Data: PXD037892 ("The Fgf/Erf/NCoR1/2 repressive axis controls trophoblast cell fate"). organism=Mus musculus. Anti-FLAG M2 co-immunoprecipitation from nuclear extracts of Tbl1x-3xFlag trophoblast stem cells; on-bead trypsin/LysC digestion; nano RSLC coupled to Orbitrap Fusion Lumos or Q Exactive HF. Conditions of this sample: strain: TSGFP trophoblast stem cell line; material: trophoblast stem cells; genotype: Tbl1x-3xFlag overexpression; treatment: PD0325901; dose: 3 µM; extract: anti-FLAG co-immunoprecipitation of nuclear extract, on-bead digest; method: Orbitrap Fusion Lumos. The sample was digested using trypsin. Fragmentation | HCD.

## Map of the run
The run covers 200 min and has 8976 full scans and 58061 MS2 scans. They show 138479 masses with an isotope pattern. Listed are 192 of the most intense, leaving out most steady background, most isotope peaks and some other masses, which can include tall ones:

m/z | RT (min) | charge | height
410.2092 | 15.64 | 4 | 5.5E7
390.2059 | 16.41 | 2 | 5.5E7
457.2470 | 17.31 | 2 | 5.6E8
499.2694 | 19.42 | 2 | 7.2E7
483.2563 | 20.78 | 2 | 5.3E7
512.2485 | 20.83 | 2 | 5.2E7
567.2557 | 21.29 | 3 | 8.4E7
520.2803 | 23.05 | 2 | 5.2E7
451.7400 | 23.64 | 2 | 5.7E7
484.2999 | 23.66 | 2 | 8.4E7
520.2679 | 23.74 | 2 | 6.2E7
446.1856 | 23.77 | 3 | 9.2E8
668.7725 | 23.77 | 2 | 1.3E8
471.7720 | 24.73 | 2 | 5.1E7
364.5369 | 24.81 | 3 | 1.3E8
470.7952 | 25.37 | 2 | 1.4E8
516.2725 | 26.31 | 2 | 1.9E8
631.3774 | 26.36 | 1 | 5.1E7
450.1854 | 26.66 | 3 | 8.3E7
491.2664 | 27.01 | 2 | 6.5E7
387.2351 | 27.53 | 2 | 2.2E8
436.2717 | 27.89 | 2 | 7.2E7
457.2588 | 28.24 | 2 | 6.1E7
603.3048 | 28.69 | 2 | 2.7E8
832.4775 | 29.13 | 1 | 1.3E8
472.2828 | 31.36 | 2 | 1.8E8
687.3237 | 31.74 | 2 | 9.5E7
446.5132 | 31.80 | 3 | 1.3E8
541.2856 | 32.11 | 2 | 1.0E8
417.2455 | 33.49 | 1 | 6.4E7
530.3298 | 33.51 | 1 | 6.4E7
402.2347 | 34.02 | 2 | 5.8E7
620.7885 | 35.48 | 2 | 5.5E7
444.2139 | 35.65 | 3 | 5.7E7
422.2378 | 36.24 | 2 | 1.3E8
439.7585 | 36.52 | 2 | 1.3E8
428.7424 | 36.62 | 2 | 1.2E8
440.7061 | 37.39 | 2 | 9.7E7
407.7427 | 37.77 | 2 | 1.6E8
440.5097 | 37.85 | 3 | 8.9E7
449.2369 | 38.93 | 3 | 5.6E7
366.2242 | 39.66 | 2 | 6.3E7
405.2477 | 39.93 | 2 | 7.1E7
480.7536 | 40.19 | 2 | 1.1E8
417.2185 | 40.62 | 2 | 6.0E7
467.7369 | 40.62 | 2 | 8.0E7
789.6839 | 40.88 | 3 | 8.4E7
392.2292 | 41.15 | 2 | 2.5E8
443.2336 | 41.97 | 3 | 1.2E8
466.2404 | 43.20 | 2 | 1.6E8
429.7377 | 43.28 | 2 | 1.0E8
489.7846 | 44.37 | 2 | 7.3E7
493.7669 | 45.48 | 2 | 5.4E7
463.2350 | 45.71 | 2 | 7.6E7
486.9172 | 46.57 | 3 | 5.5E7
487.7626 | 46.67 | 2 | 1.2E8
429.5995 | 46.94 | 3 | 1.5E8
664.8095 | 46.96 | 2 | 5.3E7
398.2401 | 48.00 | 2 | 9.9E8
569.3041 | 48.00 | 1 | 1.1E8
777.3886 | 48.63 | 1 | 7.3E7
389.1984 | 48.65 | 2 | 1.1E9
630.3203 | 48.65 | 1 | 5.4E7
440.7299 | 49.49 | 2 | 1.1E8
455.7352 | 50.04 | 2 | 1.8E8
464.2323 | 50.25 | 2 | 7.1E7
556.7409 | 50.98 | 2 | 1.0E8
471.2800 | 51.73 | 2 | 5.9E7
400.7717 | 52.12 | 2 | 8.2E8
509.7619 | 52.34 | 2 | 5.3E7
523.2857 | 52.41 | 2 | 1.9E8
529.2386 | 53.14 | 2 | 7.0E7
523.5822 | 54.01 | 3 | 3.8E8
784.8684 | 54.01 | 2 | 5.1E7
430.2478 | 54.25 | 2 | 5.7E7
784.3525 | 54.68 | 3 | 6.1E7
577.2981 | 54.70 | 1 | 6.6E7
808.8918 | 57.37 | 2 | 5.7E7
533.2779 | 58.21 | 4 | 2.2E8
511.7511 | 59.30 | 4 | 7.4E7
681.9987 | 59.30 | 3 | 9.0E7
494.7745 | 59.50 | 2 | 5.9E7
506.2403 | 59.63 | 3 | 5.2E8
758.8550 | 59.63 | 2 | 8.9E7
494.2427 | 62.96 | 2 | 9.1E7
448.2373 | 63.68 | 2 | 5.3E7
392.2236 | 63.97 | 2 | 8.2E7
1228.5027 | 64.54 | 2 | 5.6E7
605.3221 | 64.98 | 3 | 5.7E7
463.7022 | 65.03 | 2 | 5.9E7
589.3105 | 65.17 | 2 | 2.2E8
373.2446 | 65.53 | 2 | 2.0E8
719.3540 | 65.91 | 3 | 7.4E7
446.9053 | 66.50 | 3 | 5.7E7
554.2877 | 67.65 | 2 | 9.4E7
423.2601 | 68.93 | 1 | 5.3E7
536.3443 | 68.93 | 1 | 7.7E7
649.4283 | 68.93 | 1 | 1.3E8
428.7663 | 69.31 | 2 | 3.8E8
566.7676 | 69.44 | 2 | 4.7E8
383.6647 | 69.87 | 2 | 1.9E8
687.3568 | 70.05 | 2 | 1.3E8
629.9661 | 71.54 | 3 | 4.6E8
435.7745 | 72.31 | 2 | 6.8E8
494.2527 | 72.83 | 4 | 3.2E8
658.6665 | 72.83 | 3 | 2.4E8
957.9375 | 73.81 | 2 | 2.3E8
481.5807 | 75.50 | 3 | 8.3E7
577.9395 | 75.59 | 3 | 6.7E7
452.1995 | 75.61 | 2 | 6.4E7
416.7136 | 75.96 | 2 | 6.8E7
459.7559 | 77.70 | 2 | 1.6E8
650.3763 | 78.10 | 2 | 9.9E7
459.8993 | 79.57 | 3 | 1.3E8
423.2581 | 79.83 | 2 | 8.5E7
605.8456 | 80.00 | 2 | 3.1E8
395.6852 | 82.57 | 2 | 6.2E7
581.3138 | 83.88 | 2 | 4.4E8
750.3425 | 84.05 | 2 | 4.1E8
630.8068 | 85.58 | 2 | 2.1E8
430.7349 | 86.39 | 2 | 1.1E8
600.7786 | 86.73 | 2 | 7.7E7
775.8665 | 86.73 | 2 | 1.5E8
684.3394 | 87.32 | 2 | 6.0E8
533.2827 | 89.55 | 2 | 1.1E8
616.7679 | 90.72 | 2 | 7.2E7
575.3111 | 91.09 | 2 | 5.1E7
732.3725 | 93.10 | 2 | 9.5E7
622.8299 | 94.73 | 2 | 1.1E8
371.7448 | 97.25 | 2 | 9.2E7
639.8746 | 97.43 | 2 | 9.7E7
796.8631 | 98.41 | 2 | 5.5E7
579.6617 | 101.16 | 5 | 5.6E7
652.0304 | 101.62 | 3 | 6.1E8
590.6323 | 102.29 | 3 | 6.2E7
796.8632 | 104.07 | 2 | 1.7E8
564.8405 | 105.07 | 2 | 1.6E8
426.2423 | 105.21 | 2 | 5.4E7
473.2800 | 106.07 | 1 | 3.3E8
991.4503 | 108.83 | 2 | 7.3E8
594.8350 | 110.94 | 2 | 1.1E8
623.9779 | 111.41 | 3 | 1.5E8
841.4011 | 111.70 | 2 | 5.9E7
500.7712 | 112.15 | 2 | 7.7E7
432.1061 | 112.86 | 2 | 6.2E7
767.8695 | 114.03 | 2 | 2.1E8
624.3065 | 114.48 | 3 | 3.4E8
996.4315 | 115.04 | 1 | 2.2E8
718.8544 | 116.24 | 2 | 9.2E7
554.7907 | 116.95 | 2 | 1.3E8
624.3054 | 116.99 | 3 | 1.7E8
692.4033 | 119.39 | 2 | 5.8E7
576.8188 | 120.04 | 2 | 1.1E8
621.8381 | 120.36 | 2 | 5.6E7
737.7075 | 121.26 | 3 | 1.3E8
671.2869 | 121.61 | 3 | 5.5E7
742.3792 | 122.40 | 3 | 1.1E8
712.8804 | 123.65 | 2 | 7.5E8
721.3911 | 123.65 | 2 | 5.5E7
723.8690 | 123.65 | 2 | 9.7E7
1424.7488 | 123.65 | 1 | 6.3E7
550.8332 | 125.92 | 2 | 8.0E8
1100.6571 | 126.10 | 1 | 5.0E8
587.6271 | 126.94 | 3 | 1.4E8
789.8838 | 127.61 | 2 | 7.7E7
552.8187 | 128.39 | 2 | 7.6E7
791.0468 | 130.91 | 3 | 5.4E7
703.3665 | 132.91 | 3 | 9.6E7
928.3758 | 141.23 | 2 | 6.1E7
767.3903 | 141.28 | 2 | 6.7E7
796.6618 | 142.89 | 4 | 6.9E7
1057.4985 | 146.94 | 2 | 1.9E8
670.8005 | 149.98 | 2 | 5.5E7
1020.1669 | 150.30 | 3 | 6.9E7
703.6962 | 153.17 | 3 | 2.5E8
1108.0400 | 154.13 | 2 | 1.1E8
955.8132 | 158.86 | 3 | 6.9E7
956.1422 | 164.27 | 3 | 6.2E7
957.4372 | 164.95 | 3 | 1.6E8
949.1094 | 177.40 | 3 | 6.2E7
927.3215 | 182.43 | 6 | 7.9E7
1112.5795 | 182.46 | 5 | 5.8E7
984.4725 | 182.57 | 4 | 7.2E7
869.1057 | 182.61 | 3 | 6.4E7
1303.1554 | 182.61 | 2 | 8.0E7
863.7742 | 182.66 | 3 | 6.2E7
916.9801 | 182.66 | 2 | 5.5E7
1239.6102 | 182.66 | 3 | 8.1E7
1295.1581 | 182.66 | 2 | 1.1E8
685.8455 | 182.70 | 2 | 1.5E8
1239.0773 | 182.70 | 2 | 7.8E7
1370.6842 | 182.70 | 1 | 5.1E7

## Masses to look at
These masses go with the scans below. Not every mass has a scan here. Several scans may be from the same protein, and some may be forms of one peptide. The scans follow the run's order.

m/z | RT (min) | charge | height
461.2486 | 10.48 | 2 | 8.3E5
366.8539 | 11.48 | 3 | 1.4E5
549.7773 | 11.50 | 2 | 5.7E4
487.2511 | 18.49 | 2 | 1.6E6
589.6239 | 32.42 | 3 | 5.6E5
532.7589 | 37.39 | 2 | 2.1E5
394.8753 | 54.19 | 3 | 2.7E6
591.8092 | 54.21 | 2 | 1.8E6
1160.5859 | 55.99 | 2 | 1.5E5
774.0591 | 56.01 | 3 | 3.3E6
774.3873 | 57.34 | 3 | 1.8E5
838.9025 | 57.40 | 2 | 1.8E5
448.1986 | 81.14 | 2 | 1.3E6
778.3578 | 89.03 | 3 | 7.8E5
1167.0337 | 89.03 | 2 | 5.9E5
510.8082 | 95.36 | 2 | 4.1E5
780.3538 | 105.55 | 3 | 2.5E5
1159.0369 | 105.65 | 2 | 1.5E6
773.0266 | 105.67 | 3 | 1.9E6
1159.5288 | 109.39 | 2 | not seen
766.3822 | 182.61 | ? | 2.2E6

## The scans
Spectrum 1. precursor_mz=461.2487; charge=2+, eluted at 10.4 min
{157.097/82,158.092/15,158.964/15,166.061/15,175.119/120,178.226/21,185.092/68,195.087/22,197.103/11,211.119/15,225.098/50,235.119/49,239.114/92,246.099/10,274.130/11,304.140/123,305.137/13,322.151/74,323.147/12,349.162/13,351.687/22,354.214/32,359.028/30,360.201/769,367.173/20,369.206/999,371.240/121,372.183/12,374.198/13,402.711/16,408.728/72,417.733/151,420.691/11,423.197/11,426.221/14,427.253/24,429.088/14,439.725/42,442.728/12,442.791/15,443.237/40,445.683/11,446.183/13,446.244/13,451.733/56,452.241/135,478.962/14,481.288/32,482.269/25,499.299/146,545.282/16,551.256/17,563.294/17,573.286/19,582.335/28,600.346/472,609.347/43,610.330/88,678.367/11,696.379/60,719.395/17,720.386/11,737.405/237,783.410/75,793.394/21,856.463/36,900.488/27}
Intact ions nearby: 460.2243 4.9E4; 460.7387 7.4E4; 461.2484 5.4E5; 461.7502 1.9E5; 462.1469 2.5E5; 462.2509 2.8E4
Sequence: SPHTQPVR
Estimated confidence: 0.99
Protein: Proliferation marker protein Ki-67 (Mki67, E9PVX6)
Annotation: 369.206 (y6++); 360.201 (y6-H2O++); 600.346 (y5+); 737.405 (y6+); 417.733 (y7++); 499.299 (y4+); 452.241 (parent-H2O++); 304.140 (b3-H2O+); 371.240 (y3+); 175.119 (y1+); 239.114 (int(HT)); 157.097 (a2+); 322.151 (b3+); 408.728 (y7-H2O++); 185.092 (b2+); 235.119 (int(PH)); 354.214 (y3-NH3+); 481.288 (y4-H2O+); 582.335 (y5-H2O+); 482.269 (y4-NH3+); 367.173 (int(HTQ)); 719.395 (y6-H2O+); 551.256 (b5+); 211.119 (int(HT-CO)); 158.092 (y1-NH3+); 349.162 (int(HTQ-H2O)); 423.197 (b4+)

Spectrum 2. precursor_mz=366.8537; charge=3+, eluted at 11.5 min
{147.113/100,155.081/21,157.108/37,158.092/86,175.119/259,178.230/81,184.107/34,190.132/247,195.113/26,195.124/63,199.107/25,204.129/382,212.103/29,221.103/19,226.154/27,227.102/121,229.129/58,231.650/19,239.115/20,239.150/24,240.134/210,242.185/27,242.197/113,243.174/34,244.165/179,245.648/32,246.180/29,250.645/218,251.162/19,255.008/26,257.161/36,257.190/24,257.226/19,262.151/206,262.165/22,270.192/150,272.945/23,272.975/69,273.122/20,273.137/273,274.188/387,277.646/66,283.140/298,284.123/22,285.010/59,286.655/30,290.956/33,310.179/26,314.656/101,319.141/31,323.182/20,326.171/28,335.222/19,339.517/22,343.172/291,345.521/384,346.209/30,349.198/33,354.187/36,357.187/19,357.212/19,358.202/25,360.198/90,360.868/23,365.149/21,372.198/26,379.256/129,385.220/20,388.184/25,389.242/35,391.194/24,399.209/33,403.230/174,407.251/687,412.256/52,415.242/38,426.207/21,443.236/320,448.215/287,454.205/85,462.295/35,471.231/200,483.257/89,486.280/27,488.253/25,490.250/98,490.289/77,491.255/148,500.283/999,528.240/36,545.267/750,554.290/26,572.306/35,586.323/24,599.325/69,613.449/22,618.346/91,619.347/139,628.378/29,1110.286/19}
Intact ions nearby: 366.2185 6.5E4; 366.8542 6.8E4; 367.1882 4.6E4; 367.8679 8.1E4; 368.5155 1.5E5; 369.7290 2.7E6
Sequence: RIHM[Oxidation]PGESR
Estimated confidence: 0.99
Protein: Proliferation marker protein Ki-67 (Mki67, E9PVX6)
Annotation: 545.267 (y5+); 407.251 (b3+); 345.521 (parent-CH4SO+++); 204.129 (b3++); 448.215 (y4+); 273.137 (y5++); 175.119 (y1+); 262.151 (y2+); 270.192 (b2+); 379.256 (a3+); 242.197 (a2+); 158.092 (y1-NH3+); 454.205 (b8-NH3++); 490.289 (b4-CH4SO+); 277.646 (b4++); 195.124 (b3-H2O++); 157.108 (y1-H2O+); 528.240 (y5-NH3+); 389.242 (b3-H2O+); 326.171 (b5++); 554.290 (b4+); 391.194 (y3+); 284.123 (int(PGE))

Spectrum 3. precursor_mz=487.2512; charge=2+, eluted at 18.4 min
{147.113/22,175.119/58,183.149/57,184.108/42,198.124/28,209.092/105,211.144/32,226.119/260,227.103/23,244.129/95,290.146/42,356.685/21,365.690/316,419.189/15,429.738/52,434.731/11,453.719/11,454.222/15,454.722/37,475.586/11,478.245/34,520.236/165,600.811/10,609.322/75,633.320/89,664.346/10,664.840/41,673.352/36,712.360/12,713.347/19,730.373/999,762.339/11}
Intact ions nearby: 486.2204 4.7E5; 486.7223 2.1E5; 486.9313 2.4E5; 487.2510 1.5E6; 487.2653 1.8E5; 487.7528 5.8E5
Sequence: DKPITEDR
Estimated confidence: 0.99
Protein: Proliferation marker protein Ki-67 (Mki67, E9PVX6)
Annotation: 730.373 (y6+); 365.690 (y6++); 226.119 (b2-H2O+); 520.236 (y4+); 244.129 (b2+); 633.320 (y5+); 175.119 (y1+); 183.149 (int(PI-CO)); 429.738 (y7++); 290.146 (y2+); 478.245 (parent-H2O++); 211.144 (int(PI)); 227.103 (b2-NH3+); 356.685 (y6-H2O++); 713.347 (y6-NH3+); 419.189 (y3+); 712.360 (y6-H2O+)

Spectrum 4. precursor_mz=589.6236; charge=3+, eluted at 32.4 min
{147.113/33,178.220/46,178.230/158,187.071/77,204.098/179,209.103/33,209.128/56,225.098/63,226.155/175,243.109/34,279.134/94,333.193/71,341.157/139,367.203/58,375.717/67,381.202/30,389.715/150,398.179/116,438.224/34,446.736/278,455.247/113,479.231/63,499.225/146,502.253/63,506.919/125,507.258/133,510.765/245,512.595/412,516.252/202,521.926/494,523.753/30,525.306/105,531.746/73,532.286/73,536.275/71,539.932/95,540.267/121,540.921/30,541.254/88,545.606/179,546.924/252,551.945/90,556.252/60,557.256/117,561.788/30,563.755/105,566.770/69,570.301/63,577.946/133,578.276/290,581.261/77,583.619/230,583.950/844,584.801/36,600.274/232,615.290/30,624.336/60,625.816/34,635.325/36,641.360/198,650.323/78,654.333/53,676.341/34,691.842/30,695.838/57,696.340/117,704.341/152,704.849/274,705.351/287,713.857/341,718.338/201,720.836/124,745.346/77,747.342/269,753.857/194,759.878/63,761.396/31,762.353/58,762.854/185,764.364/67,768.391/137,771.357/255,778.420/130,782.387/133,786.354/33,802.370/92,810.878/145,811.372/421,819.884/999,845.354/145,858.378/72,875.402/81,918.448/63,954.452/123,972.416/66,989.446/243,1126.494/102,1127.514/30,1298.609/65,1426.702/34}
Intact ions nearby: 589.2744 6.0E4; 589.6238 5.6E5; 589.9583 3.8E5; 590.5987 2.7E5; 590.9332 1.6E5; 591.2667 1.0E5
Sequence: KPTSNLHNQFTTGHAN
Estimated confidence: 0.99
Protein: Proliferation marker protein Ki-67 (Mki67, E9PVX6)
Annotation: 819.884 (y15++); 583.950 (parent-NH3+++); 811.372 (y15-NH3++); 713.857 (b13++); 705.351 (b13-NH3++); 446.736 (b8++); 704.849 (b13-H2O++); 747.342 (y7+); 771.357 (y14++); 546.924 (y15+++); 510.765 (b9++); 989.446 (y9+); 600.274 (y6+); 583.619 (parent-H2O+++); 641.360 (b6+); 204.098 (y2+); 226.155 (b2+); 389.715 (b7++); 499.225 (y5+); 810.878 (y15-H2O++); 341.157 (y3+); 782.387 (b14++); 778.420 (b7+); 720.836 (y13++); 398.179 (y4+); 563.755 (y10++); 1126.494 (y10+); 875.402 (y8+); 650.323 (int(PTSNLH)); 187.071 (y2-NH3+); 858.378 (y8-NH3+); 972.416 (y9-NH3+); 502.253 (b9-NH3++); 624.336 (b6-NH3+); 762.353 (y14-H2O++); 209.128 (b2-NH3+); 676.341 (b12-H2O++); 1426.702 (b13+); 243.109 (int(NQ)); 438.224 (b8-NH3++); 625.816 (b11-H2O++); 209.103 (int(HA)); 761.396 (b7-NH3+); 381.202 (b7-NH3++)

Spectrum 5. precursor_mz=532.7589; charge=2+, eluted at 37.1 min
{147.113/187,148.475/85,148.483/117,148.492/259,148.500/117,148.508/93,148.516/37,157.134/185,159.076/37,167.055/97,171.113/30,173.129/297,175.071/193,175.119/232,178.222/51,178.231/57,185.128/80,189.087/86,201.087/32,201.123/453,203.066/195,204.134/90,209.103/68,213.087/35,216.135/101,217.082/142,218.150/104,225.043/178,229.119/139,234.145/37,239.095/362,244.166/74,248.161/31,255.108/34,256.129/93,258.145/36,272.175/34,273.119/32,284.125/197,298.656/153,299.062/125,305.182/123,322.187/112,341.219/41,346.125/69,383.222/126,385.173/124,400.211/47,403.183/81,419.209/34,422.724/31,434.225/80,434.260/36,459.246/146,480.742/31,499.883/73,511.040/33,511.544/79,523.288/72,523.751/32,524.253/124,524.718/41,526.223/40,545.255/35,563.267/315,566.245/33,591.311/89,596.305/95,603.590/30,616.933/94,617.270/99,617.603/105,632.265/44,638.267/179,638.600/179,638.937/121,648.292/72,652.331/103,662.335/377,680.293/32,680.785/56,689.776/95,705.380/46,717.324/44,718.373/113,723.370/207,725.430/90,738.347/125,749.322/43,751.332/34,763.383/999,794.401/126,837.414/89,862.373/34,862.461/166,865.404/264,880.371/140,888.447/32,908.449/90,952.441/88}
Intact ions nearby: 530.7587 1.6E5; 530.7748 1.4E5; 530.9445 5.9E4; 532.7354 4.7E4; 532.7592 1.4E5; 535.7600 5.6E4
Sequence: DSVTVEESAK
Estimated confidence: 0.99
Protein: Proliferation marker protein Ki-67 (Mki67, E9PVX6)
Annotation: 763.383 (y7+); 201.123 (y2-NH3+); 662.335 (y6+); 563.267 (y5+); 284.125 (b3-H2O+); 203.066 (b2+); 175.071 (a2+); 147.113 (y1+); 385.173 (b4-H2O+); 305.182 (y3+); 218.150 (y2+); 403.183 (b4+); 434.225 (y4+); 346.125 (int(EES)); 545.255 (y5-H2O+); 523.751 (parent-H2O++); 422.724 (y8-H2O++)

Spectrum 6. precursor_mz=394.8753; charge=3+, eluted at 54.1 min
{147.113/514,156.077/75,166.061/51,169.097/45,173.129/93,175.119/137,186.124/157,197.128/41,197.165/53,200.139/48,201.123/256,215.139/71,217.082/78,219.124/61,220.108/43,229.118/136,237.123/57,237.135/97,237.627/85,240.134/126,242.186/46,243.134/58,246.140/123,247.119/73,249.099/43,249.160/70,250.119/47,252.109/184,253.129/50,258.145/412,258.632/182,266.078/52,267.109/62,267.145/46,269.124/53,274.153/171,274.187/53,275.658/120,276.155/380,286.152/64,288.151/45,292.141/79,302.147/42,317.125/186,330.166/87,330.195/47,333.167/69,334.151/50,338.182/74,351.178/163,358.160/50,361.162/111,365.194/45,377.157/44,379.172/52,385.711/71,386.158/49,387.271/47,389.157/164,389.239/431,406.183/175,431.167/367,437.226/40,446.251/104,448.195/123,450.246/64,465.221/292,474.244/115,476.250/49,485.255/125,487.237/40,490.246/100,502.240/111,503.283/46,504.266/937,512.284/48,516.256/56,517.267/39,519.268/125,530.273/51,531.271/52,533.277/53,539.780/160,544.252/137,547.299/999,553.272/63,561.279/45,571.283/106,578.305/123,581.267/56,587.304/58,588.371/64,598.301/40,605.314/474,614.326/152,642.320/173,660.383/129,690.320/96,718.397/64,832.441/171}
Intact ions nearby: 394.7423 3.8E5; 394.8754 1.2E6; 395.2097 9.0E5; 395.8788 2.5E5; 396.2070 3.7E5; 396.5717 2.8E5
Sequence: NVHNITDLEK
Estimated confidence: 0.99
Protein: Proliferation marker protein Ki-67 (Mki67, E9PVX6)
Annotation: 504.266 (y4+); 147.113 (y1+); 605.314 (y5+); 389.239 (y3+); 258.145 (y2-H2O+); 276.155 (y2+); 465.221 (b4+); 832.441 (y7+); 351.178 (b3+); 186.124 (a2+); 485.255 (y8++); 448.195 (b4-NH3+); 578.305 (b5+); 330.166 (int(ITD)); 333.167 (b3-H2O+); 718.397 (y6+); 587.304 (y5-H2O+); 358.160 (int(DLE)); 334.151 (b3-NH3+); 476.250 (y8-H2O++); 561.279 (b5-NH3+); 365.194 (int(HNI)); 437.226 (a4+); 487.237 (y4-NH3+)

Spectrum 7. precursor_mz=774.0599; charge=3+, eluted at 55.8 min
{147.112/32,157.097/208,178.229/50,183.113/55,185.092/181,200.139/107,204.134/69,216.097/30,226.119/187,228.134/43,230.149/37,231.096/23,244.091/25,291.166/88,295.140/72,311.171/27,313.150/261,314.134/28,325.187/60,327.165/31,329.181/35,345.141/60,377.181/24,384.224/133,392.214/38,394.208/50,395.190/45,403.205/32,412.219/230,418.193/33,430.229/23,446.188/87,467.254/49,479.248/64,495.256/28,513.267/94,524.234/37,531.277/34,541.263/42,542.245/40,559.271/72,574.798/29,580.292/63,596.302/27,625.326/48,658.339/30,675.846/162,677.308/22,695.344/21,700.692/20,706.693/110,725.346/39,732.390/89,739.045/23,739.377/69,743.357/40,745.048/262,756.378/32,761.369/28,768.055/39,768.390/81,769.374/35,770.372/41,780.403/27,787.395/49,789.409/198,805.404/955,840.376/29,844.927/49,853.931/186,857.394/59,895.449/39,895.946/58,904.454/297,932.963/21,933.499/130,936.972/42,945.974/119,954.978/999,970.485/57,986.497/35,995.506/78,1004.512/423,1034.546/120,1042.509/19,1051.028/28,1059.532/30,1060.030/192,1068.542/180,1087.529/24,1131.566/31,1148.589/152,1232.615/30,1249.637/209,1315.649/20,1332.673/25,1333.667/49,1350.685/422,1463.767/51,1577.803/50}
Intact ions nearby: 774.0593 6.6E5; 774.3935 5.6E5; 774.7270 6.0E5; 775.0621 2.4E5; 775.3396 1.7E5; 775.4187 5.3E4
Sequence: SPQVTTENITTNTKPQTSTSGK
Estimated confidence: 0.99
Protein: Proliferation marker protein Ki-67 (Mki67, E9PVX6)
Annotation: 954.978 (y18++); 805.404 (y8+); 1004.512 (y19++); 1350.685 (y13+); 904.454 (y17++); 745.048 (y21+++); 313.150 (b3+); 412.219 (b4+); 1249.637 (y12+); 157.097 (a2+); 789.409 (y15++); 1060.030 (y20-NH3++); 226.119 (int(PQ)); 853.931 (y16++); 185.092 (b2+); 1068.542 (y20++); 675.846 (y13++); 1148.589 (y11+); 384.224 (a4+); 933.499 (y9+); 1034.546 (y10+); 945.974 (y18-H2O++); 200.139 (int(QV-CO)); 513.267 (b5+); 732.390 (y14++); 291.166 (y3+); 446.188 (int(TTEN)); 768.390 (parent-NH3+++); 995.506 (y19-H2O++); 295.140 (b3-H2O+); 204.134 (y2+); 479.248 (y5+); 580.292 (y6+); 325.187 (int(PQV)); 345.141 (int(TEN)); 857.394 (b8+); 895.946 (y17-NH3++); 970.485 (b9+); 1463.767 (y14+); 394.208 (b4-H2O+); 1577.803 (y15+); 787.395 (y8-H2O+); 1333.667 (y13-NH3+); 467.254 (y9++); 844.927 (y16-H2O++); 625.326 (y12++); 395.190 (b4-NH3+); 228.134 (int(QV)); 743.357 (b7+); 895.449 (y17-H2O++); 725.346 (b7-H2O+); 768.055 (parent-H2O+++); 392.214 (y4+); 230.149 (int(TK)); 329.181 (int(QVT)); 418.193 (int(TTNT)); 147.112 (y1+); 403.205 (y8++); 1131.566 (y11-NH3+); 327.165 (int(PQT)); 1059.532 (y20-H2O++); 216.097 (int(TN)); 1232.615 (y12-NH3+); 574.798 (y11++); 840.376 (b8-NH3+); 495.256 (b5-H2O+); 311.171 (int(QVT-H2O)); 596.302 (b6-H2O+); 780.403 (y15-H2O++); 1332.673 (y13-H2O+); 244.091 (int(EN)); 1087.529 (b21++); 430.229 (int(QVTT)); 231.096 (int(TE))

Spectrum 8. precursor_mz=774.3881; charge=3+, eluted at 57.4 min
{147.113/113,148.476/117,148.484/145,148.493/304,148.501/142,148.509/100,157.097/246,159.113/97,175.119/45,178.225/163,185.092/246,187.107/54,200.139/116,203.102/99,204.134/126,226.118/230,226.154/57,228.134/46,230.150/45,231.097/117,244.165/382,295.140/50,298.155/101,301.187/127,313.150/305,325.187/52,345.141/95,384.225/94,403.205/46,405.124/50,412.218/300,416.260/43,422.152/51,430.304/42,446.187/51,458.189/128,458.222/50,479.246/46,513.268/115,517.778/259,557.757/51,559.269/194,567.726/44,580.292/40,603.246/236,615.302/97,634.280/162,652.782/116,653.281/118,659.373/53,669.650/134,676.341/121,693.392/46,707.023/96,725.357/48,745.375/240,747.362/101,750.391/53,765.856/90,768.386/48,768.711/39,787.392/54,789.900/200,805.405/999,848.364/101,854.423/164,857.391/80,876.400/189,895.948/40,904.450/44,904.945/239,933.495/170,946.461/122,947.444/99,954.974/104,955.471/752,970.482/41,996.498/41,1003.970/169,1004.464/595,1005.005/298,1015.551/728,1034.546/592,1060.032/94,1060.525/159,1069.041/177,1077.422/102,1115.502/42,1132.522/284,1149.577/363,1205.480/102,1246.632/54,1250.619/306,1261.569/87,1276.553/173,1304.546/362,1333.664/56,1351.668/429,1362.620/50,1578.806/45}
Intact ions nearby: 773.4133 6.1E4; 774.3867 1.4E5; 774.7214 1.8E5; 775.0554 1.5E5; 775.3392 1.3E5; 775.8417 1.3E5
Compared with scan 7, the neutral mass is about 0.98 Da heavier. Shared peaks include that scan's y1+, y2+, y5+, y6+, y8+, y8++, y9+ and y10+. Shifted by that mass, divided by the ion's charge: scan 7's y11+ to 1149.577, y12+ to 1250.619, y13+ to 1351.668, y13++ to 676.341, y15+ to 1578.806.
Sequence: SPQVTTENITTN[Deamidated]TKPQTSTSGK
Estimated confidence: 0.99
Protein: Proliferation marker protein Ki-67 (Mki67, E9PVX6)
Annotation: 805.405 (y8+); 955.471 (y18++); 1034.546 (y10+); 1351.668 (y13+); 1149.577 (y11+); 1250.619 (y12+); 313.150 (b3+); 412.218 (b4+); 1005.005 (y19++); 517.778 (y10++); 157.097 (a2+); 185.092 (b2+); 745.375 (y21+++); 904.945 (y17++); 226.118 (int(PQ)); 789.900 (y15++); 1069.041 (y20++); 933.495 (y9+); 854.423 (y16++); 1060.525 (y20-NH3++); 204.134 (y2+); 946.461 (y18-H2O++); 676.341 (y13++); 231.097 (int(TE)); 200.139 (int(QV-CO)); 513.268 (b5+); 147.113 (y1+); 203.102 (int(TT)); 345.141 (int(TEN)); 384.225 (a4+); 1060.032 (y20-H2O++); 857.391 (b8+); 226.154 (int(KP)); 1333.664 (y13-H2O+); 787.392 (y8-H2O+); 187.107 (y2-NH3+); 325.187 (int(PQV)); 446.187 (int(TTEN)); 458.222 (int(TENI)); 295.140 (b3-H2O+); 768.386 (parent-H2O+++); 403.205 (y8++); 479.246 (y5+); 228.134 (int(QV)); 230.150 (int(TK)); 1578.806 (y15+); 970.482 (b9+); 996.498 (y19-NH3++); 580.292 (y6+); 895.948 (y17-H2O++); 768.711 (parent-NH3+++)

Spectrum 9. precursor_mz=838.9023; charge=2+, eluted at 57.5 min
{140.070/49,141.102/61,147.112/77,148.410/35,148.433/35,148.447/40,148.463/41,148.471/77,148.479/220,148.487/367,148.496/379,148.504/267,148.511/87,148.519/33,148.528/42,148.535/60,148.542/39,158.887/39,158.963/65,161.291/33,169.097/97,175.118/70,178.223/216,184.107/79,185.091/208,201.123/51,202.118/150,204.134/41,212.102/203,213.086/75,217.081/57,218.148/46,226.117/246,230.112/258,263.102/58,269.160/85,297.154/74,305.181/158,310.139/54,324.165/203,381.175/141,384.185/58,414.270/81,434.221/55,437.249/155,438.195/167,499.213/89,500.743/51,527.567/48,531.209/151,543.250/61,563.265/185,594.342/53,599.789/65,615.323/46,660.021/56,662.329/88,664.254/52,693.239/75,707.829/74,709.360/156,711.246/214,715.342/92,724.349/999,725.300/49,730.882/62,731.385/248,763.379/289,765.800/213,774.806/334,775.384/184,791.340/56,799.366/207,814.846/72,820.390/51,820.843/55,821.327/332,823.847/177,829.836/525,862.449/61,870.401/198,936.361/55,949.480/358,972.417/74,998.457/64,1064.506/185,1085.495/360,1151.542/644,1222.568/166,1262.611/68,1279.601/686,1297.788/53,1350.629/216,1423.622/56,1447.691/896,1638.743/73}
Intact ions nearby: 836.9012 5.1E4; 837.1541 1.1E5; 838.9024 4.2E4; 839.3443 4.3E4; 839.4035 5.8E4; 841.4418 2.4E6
Relative to scan 5, the neutral mass is about 612.29 Da heavier. Recurring here: scan 5's y1+, y2+, y3+, y4+, y5+, y6+ and y7+.
Sequence: QTPAGASDSVTVEESAK
Estimated confidence: 0.99
Protein: Proliferation marker protein Ki-67 (Mki67, E9PVX6)
Annotation: 724.349 (y15++); 1447.691 (y15+); 1279.601 (y13+); 1151.542 (y11+); 949.480 (y9+); 763.379 (y7+); 230.112 (b2+); 226.117 (int(PAG)); 1350.629 (y14+); 212.102 (b2-H2O+); 563.265 (y5+); 1064.506 (y10+); 438.195 (b5-NH3+); 1222.568 (y12+); 305.181 (y3+); 202.118 (a2+); 381.175 (b4-NH3+); 169.097 (int(PA)); 715.342 (y15-H2O++); 499.213 (int(PAGASD)); 662.329 (y6+); 147.112 (y1+); 213.086 (b2-NH3+); 297.154 (int(PAGA)); 141.102 (int(PA-CO)); 862.449 (y8+); 384.185 (int(PAGAS)); 217.081 (int(ES)); 434.221 (y4+); 310.139 (b3-NH3+); 201.123 (y2-NH3+); 218.148 (y2+)

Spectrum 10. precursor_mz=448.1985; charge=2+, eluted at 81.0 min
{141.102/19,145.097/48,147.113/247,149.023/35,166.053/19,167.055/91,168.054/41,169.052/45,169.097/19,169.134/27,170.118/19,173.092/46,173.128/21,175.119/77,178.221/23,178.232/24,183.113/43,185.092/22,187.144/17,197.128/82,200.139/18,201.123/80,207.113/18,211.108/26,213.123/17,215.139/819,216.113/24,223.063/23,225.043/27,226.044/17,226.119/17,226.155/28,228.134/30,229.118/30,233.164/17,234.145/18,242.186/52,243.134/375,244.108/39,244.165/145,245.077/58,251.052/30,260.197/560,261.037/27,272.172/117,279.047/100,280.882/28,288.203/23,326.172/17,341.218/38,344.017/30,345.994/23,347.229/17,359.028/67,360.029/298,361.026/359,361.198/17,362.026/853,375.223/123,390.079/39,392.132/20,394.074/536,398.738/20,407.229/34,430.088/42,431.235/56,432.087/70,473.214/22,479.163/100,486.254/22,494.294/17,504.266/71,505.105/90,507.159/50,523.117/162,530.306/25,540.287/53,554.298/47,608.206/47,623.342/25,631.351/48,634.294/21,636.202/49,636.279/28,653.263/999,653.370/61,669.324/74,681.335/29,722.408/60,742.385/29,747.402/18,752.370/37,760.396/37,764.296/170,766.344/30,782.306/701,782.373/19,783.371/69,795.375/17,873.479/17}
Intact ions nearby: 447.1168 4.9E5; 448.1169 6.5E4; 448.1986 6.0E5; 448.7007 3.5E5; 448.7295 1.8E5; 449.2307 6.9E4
Sequence: LEC[Methylthio]EDIK
Estimated confidence: 0.99
Protein: Proliferation marker protein Ki-67 (Mki67, E9PVX6)
Annotation: 653.263 (y5+); 215.139 (a2+); 782.306 (y6+); 260.197 (y2+); 394.074 (int(C[Methylthio]ED)); 243.134 (b2+); 147.113 (y1+); 764.296 (y6-H2O+); 523.117 (int(EC[Methylthio]ED)); 375.223 (y3+); 279.047 (int(EC[Methylthio])); 201.123 (int(DI-CO)); 504.266 (y4+); 245.077 (int(ED)); 242.186 (y2-H2O+); 507.159 (int(C[Methylthio]EDI)); 636.202 (b5+); 608.206 (a5+); 229.118 (int(DI)); 251.052 (int(EC[Methylthio]-CO)); 261.037 (int(EC[Methylthio]-H2O)); 486.254 (y4-H2O+); 392.132 (b3+)

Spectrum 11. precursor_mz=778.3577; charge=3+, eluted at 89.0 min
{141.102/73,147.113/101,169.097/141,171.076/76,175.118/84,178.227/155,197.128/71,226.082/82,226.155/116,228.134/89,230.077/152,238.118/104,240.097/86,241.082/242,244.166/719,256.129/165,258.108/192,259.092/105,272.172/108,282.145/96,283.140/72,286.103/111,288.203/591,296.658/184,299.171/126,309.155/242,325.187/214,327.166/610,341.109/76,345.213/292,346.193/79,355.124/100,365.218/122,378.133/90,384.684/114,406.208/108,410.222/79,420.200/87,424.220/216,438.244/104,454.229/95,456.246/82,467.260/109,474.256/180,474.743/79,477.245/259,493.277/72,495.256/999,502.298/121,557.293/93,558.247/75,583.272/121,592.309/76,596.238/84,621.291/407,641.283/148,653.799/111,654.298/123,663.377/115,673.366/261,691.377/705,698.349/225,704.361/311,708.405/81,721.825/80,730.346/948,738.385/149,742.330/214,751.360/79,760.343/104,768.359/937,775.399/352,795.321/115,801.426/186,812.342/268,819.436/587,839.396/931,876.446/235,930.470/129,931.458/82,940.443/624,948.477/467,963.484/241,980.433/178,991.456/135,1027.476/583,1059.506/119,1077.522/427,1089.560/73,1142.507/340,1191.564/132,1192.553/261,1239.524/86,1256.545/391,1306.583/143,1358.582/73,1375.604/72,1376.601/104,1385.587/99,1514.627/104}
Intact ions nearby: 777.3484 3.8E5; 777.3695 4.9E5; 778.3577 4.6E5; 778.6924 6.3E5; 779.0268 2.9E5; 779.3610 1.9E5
Sequence: APGTPAPVQEENDSTAFM[Oxidation]ETPK
Estimated confidence: 0.50
Competing matches: PAGTPAPVQEENDSTAFM[Oxidation]ETPK (confidence 0.50)
The order of two neighbouring residues is in doubt.
Protein: Proliferation marker protein Ki-67 (Mki67, E9PVX6), if the peptide is right
Annotation for the first candidate: 495.256 (b6+); 768.359 (y6+); 839.396 (y7+); 244.166 (y2+); 691.377 (b8+); 940.443 (y8+); 327.166 (b4+); 819.436 (b9+); 1027.476 (y9+); 948.477 (b10+); 1077.522 (b11+); 621.291 (y5+); 1256.545 (y11+); 775.399 (y7-CH4SO+); 1142.507 (y10+); 704.361 (y6-CH4SO+); 345.213 (y3+); 673.366 (b8-H2O+); 1192.553 (y11-CH4SO+); 477.245 (b6-H2O+); 241.082 (int(EE-H2O)); 309.155 (b4-H2O+); 963.484 (y9-CH4SO+); 876.446 (y8-CH4SO+); 424.220 (b5+); 325.187 (int(PVQ)); 258.108 (int(QE)); 801.426 (b9-H2O+); 474.256 (y4+); 256.129 (int(PGT)); 230.077 (int(ND)); 1306.583 (b13+); 169.097 (b2+); 1191.564 (b12+); 930.470 (b10-H2O+); 299.171 (a4+); 365.218 (int(PAPV)); 583.272 (int(PVQEE)); 1059.506 (b11-H2O+); 226.155 (y2-H2O+); 663.377 (a8+); 384.684 (y6++); 467.260 (a6+); 406.208 (b5-H2O+); 259.092 (int(EE)); 1376.601 (b14-NH3+); 238.118 (int(PGT-H2O)); 1514.627 (y13+); 147.113 (y1+); 1385.587 (y12+); 454.229 (int(PVQE)); 557.293 (y5-CH4SO+); 378.133 (int(M[Oxidation]ET)); 228.134 (int(VQ)); 420.200 (y7++); 1239.524 (y11-NH3+); 240.097 (int(QE-H2O)); 456.246 (y4-H2O+); 931.458 (b10-NH3+); 592.309 (b7+); 141.102 (a2+); 1375.604 (b14-H2O+); 493.277 (int(PAPVQ)); 197.128 (int(PV))

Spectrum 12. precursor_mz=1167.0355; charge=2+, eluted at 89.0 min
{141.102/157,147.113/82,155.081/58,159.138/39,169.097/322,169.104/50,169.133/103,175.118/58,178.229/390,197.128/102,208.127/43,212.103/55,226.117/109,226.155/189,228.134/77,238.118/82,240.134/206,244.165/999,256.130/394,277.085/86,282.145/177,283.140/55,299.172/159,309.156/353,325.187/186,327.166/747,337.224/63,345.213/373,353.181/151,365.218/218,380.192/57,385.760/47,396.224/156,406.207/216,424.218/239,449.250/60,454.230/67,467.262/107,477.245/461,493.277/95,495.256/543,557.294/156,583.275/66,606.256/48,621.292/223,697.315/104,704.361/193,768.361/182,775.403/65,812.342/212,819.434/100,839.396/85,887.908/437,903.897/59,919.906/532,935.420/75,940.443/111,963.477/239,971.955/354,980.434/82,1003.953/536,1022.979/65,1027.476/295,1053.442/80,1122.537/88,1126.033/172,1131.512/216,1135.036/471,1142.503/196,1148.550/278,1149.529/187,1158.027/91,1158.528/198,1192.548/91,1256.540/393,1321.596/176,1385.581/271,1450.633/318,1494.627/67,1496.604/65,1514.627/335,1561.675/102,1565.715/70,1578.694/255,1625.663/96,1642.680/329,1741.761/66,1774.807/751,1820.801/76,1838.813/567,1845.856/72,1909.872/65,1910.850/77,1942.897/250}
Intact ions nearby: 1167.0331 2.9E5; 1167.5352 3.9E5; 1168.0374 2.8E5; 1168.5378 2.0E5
Sequence: APGTPAPVQEENDSTAFM[Oxidation]ETPK
Estimated confidence: 0.99
Protein: Proliferation marker protein Ki-67 (Mki67, E9PVX6)
Annotation: 244.165 (y2+); 1774.807 (y16-CH4SO+); 327.166 (b4+); 1838.813 (y16+); 495.256 (b6+); 1003.953 (y18++); 919.906 (y16++); 1135.036 (parent-CH4SO++); 477.245 (b6-H2O+); 887.908 (y16-CH4SO++); 256.130 (int(PGT)); 1256.540 (y11+); 345.213 (y3+); 971.955 (y18-CH4SO++); 309.156 (b4-H2O+); 1514.627 (y13+); 1642.680 (y14+); 169.097 (b2+); 1450.633 (y13-CH4SO+); 1027.476 (y9+); 1385.581 (y12+); 1578.694 (y14-CH4SO+); 1942.897 (y18-CH4SO+); 424.218 (b5+); 963.477 (y9-CH4SO+); 621.292 (y5+); 365.218 (int(PAPV)); 406.207 (b5-H2O+); 1131.512 (y21++); 1158.528 (parent-NH3++); 1142.503 (y10+); 704.361 (y6-CH4SO+); 226.155 (y2-H2O+); 325.187 (int(PVQ)); 768.361 (y6+); 1321.596 (y12-CH4SO+); 299.172 (a4+); 141.102 (a2+); 557.294 (y5-CH4SO+); 396.224 (a5+); 353.181 (int(PGTP)); 940.443 (y8+); 226.117 (b3+); 467.262 (a6+); 697.315 (int(PVQEEN)); 169.133 (int(PV-CO)); 197.128 (int(PV)); 819.434 (b9+); 1625.663 (y14-NH3+); 493.277 (int(PAPVQ)); 1158.027 (parent-H2O++); 1192.548 (y11-CH4SO+); 277.085 (int(M[Oxidation]E)); 839.396 (y7+); 238.118 (int(PGT-H2O)); 147.113 (y1+); 228.134 (int(VQ)); 1820.801 (y16-H2O+); 1845.856 (y17-CH4SO+); 1565.715 (b16+); 454.230 (int(PVQE)); 583.275 (int(PVQEE)); 1741.761 (y15+); 775.403 (y7-CH4SO+); 1496.604 (y13-H2O+); 155.081 (int(PG))

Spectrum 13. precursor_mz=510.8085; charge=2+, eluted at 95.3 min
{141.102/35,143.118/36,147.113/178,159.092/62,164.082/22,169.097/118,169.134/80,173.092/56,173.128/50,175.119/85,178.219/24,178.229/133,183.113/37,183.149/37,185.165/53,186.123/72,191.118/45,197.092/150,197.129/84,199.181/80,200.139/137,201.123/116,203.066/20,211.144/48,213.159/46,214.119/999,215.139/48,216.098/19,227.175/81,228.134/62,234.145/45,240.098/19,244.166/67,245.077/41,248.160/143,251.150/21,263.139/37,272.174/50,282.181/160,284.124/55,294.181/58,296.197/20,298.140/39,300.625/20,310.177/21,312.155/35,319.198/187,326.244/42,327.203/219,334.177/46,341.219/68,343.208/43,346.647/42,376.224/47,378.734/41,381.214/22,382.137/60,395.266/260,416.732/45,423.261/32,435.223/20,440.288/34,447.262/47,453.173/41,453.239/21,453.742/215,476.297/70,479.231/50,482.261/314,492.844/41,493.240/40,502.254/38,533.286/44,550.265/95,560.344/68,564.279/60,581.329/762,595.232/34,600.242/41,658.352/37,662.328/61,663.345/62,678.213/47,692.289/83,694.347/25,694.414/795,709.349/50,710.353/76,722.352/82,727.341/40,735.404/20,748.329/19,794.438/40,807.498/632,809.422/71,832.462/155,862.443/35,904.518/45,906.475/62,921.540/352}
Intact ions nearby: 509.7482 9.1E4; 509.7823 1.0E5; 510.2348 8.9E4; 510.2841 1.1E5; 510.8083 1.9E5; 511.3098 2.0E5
Sequence: VNIIVYATK
Estimated confidence: 0.99
Protein: Proliferation marker protein Ki-67 (Mki67, E9PVX6)
Annotation: 214.119 (b2+); 694.414 (y6+); 581.329 (y5+); 807.498 (y7+); 921.540 (y8+); 482.261 (y4+); 327.203 (b3+); 319.198 (y3+); 147.113 (y1+); 197.092 (b2-NH3+); 248.160 (y2+); 200.139 (int(NI-CO)); 227.175 (int(II)); 199.181 (int(II-CO)); 186.123 (a2+); 341.219 (int(NII)); 228.134 (int(NI)); 173.092 (int(AT)); 185.165 (int(IV-CO)); 376.224 (int(IVY)); 447.262 (int(IVYA)); 334.177 (int(VYA)); 213.159 (int(IV)); 904.518 (y8-NH3+); 326.244 (int(IIV)); 263.139 (int(VY)); 440.288 (b4+); 423.261 (b4-NH3+); 310.177 (b3-NH3+); 435.223 (int(VYAT))

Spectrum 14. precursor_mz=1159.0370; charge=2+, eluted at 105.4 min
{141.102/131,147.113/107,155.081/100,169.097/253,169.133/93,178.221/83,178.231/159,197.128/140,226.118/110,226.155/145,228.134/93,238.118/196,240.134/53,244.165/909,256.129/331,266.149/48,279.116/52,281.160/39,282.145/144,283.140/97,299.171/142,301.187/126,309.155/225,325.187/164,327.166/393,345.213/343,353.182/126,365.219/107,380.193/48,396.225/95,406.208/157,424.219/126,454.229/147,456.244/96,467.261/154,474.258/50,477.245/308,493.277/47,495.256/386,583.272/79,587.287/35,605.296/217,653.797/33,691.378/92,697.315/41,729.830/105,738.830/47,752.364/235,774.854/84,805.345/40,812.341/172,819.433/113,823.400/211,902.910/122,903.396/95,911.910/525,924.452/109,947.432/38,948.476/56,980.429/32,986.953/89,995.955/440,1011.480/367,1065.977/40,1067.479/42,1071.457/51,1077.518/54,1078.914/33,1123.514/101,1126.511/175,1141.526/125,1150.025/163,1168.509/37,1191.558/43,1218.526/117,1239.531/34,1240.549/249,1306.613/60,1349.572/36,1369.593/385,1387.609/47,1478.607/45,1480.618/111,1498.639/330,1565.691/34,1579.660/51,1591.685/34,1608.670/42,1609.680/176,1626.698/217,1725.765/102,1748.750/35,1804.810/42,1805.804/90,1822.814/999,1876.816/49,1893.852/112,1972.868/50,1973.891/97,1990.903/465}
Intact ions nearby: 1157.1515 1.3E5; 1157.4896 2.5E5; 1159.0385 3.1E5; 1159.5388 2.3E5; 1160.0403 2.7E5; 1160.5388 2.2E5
Compared with scan 12, the neutral mass is about 16.00 Da lighter. Recurring here: scan 12's b3+, b4+, b5+, b6+, b9+, y1+, y2+ and y3+. Moved by the same mass: scan 12's y5+ to 605.296, y6+ to 752.364, y7+ to 823.400, y8+ to 924.452, y9+ to 1011.480.
Sequence: APGTPAPVQEENDSTAFMETPK
Estimated confidence: 0.99
Protein: Proliferation marker protein Ki-67 (Mki67, E9PVX6)
Annotation: 1822.814 (y16+); 244.165 (y2+); 911.910 (y16++); 1990.903 (y18+); 995.955 (y18++); 327.166 (b4+); 495.256 (b6+); 1369.593 (y12+); 1011.480 (y9+); 345.213 (y3+); 256.129 (int(PGT)); 1498.639 (y13+); 477.245 (b6-H2O+); 169.097 (b2+); 1240.549 (y11+); 752.364 (y6+); 309.155 (b4-H2O+); 605.296 (y5+); 1626.698 (y14+); 823.400 (y7+); 238.118 (int(PGT-H2O)); 1609.680 (y14-NH3+); 1126.511 (y10+); 325.187 (int(PVQ)); 1150.025 (parent-H2O++); 406.208 (b5-H2O+); 467.261 (a6+); 454.229 (int(PVQE)); 226.155 (y2-H2O+); 299.171 (a4+); 197.128 (int(PV)); 141.102 (a2+); 353.182 (int(PGTP)); 424.219 (b5+); 902.910 (y16-H2O++); 819.433 (b9+); 1893.852 (y17+); 1480.618 (y13-H2O+); 226.118 (b3+); 924.452 (y8+); 147.113 (y1+); 365.219 (int(PAPV)); 1725.765 (y15+); 1123.514 (y21++); 155.081 (int(PG)); 1973.891 (y18-NH3+); 456.244 (y4-H2O+); 903.396 (y16-NH3++); 396.225 (a5+); 228.134 (int(VQ)); 169.133 (int(PV-CO)); 691.378 (b8+); 986.953 (y18-H2O++); 583.272 (int(PVQEE)); 948.476 (b10+); 1077.518 (b11+); 279.116 (int(FM)); 474.258 (y4+); 1972.868 (b19+); 1876.816 (y17-NH3+); 266.149 (int(PAP)); 493.277 (int(PAPVQ)); 1191.558 (b12+); 1804.810 (y16-H2O+); 1608.670 (y14-H2O+); 697.315 (int(PVQEEN)); 1065.977 (y20-H2O++); 947.432 (y17++); 587.287 (y5-H2O+)

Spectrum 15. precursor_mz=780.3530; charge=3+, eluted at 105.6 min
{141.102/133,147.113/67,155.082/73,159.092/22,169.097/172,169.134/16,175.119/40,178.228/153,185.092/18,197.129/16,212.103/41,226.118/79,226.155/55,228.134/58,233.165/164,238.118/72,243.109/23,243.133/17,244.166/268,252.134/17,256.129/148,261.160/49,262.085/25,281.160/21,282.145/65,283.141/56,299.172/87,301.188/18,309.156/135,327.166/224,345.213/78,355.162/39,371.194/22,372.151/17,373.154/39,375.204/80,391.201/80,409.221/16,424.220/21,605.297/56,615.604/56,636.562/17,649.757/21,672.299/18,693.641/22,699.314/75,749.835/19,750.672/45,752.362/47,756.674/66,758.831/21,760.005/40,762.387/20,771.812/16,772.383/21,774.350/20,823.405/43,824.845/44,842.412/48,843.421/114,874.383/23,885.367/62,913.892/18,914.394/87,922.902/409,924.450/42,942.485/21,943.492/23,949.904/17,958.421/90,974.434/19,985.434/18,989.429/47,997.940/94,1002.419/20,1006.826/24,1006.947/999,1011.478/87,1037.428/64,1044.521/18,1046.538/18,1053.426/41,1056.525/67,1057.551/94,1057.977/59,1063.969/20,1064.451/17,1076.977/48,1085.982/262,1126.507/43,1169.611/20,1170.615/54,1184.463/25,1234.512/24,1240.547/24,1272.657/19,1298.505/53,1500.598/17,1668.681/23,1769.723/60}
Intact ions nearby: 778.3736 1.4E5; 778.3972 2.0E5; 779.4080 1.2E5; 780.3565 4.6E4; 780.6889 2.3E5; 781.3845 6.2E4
Against scan 14, this peptide measures about 21.98 Da heavier. Shared peaks include scan 14's y3+, y5+, y6+, y7+, y8+, y9+, y10+ and y11+. Shifted by that mass, divided by the ion's charge: scan 14's y16++ to 922.902, y17++ to 958.421, y18++ to 1006.947.
Sequence: APGTPAPVQEENDSTAFMETPK plus a sodium ion in place of a proton (+21.982 Da), site not determined
Estimated confidence: 0.90
Protein: Proliferation marker protein Ki-67 (Mki67, E9PVX6)
Annotation: 1006.947 (y18++); 922.902 (y16++); 244.166 (y2+); 1085.982 (y20++); 327.166 (b4+); 169.097 (b2+); 256.129 (int(PGT)); 309.156 (b4-H2O+); 141.102 (a2+); 997.940 (y18-H2O++); 958.421 (y17++); 1011.478 (y9+); 299.172 (a4+); 914.394 (y16-NH3++); 226.118 (b3+); 345.213 (y3+); 155.082 (int(PG)); 238.118 (int(PGT-H2O)); 147.113 (y1+); 756.674 (y21+++); 228.134 (int(VQ)); 605.297 (y5+); 226.155 (y2-H2O+); 1076.977 (y20-H2O++); 752.362 (y6+); 824.845 (y14++); 823.405 (y7+); 1126.507 (y10+); 924.450 (y8+); 1240.547 (y11+); 874.383 (y15++); 424.220 (b5+); 774.350 (parent-H2O+++); 913.892 (y16-H2O++); 949.904 (y17-NH3++); 169.134 (int(PV-CO)); 197.129 (int(PV))

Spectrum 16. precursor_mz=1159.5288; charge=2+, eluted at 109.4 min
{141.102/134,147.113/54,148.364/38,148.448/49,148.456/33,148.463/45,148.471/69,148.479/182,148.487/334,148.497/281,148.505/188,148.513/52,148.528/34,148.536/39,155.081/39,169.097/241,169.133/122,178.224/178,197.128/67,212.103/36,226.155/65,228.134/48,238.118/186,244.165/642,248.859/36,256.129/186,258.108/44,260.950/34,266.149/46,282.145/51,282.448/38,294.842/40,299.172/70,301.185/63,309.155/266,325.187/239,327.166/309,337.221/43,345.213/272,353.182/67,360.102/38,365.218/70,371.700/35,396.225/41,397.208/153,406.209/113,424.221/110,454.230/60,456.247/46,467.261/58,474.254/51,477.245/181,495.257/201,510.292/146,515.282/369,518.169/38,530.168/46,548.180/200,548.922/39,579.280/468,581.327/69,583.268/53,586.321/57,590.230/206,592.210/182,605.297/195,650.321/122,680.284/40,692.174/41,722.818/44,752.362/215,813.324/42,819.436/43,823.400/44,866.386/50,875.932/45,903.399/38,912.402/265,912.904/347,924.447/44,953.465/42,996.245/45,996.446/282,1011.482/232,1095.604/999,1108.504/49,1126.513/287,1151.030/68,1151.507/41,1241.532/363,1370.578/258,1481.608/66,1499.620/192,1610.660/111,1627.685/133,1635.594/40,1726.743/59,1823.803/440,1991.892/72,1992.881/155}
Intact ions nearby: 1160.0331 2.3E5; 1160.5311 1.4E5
Against scan 14, the neutral mass is about 0.98 Da heavier. Shared peaks include that scan's y3+, y4+, y5+, y6+, y7+, y8+, y9+ and y10+. Shifted by that mass: that scan's y11+ to 1241.532, y12+ to 1370.578, y13+ to 1499.620, y14+ to 1627.685, y15+ to 1726.743.
Sequence: APGTPAPVQEEN[Deamidated]DSTAFMETPK
Estimated confidence: 0.99
Protein: Proliferation marker protein Ki-67 (Mki67, E9PVX6)
Annotation: 244.165 (y2+); 1823.803 (y16+); 1241.532 (y11+); 912.904 (y16++ isotope); 327.166 (b4+); 1126.513 (y10+); 996.446 (y18++); 345.213 (y3+); 309.155 (b4-H2O+); 912.402 (y16++); 1370.578 (y12+); 169.097 (b2+); 325.187 (int(PVQ)); 1011.482 (y9+); 752.362 (y6+); 495.257 (b6+); 605.297 (y5+); 1499.620 (y13+); 256.129 (int(PGT)); 238.118 (int(PGT-H2O)); 477.245 (b6-H2O+); 1992.881 (y18+ isotope); 141.102 (a2+); 1627.685 (y14+); 169.133 (int(PV-CO)); 406.209 (b5-H2O+); 1610.660 (y14-NH3+); 424.221 (b5+); 1991.892 (y18+); 299.172 (a4+); 365.218 (int(PAPV)); 353.182 (int(PGTP)); 197.128 (int(PV)); 1481.608 (y13-H2O+); 226.155 (y2-H2O+); 454.230 (int(PVQE)); 1726.743 (y15+); 467.261 (a6+); 147.113 (y1+); 583.268 (int(PVQEE)); 474.254 (y4+); 1108.504 (y10-H2O+); 228.134 (int(VQ)); 266.149 (int(PAP)); 456.247 (y4-H2O+); 823.400 (y7+); 924.447 (y8+); 258.108 (int(QE)); 819.436 (b9+); 396.225 (a5+); 155.081 (int(PG)); 360.102 (int(EN[Deamidated]D)); 903.399 (y16-H2O++)

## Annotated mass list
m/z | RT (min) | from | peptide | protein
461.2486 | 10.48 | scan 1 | SPHTQPVR | Mki67
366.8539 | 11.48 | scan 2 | RIHM[Oxidation]PGESR | Mki67
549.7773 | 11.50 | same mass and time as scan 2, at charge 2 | RIHM[Oxidation]PGESR | Mki67
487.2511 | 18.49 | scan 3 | DKPITEDR | Mki67
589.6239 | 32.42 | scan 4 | KPTSNLHNQFTTGHAN | Mki67
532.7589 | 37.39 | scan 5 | DSVTVEESAK | Mki67
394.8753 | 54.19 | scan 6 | NVHNITDLEK | Mki67
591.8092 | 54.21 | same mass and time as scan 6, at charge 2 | NVHNITDLEK | Mki67
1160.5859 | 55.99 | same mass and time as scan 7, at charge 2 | SPQVTTENITTNTKPQTSTSGK | Mki67
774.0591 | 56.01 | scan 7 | SPQVTTENITTNTKPQTSTSGK | Mki67
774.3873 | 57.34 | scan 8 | SPQVTTENITTN[Deamidated]TKPQTSTSGK | Mki67
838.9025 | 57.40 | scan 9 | QTPAGASDSVTVEESAK | Mki67
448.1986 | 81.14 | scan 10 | LEC[Methylthio]EDIK | Mki67
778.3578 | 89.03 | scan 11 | APGTPAPVQEENDSTAFM[Oxidation]ETPK (only a guess) | Mki67, if the peptide is right
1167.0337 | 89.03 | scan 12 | APGTPAPVQEENDSTAFM[Oxidation]ETPK | Mki67
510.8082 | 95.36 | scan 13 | VNIIVYATK | Mki67
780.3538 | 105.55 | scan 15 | APGTPAPVQEENDSTAFMETPK plus a sodium ion in place of a proton (+21.982 Da), site not determined | Mki67
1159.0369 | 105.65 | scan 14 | APGTPAPVQEENDSTAFMETPK | Mki67
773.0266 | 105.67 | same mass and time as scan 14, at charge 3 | APGTPAPVQEENDSTAFMETPK | Mki67
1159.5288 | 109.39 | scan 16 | APGTPAPVQEEN[Deamidated]DSTAFMETPK | Mki67
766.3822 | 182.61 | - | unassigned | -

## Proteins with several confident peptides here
- Scans 1, 2, 3, 4, 5, 6, 7, 8, 9, 10, 12, 13, 14, 15 and 16: 11 peptides of Proliferation marker protein Ki-67 (Mki67, E9PVX6). These scans cover residues 637-652, 786-795, 946-954, 986-993, 1000-1021, 1035-1043, 1051-1057, 1114-1121, 1156-1177 and 1214-1230 of its 3177 residues. Scan 11 may belong here too.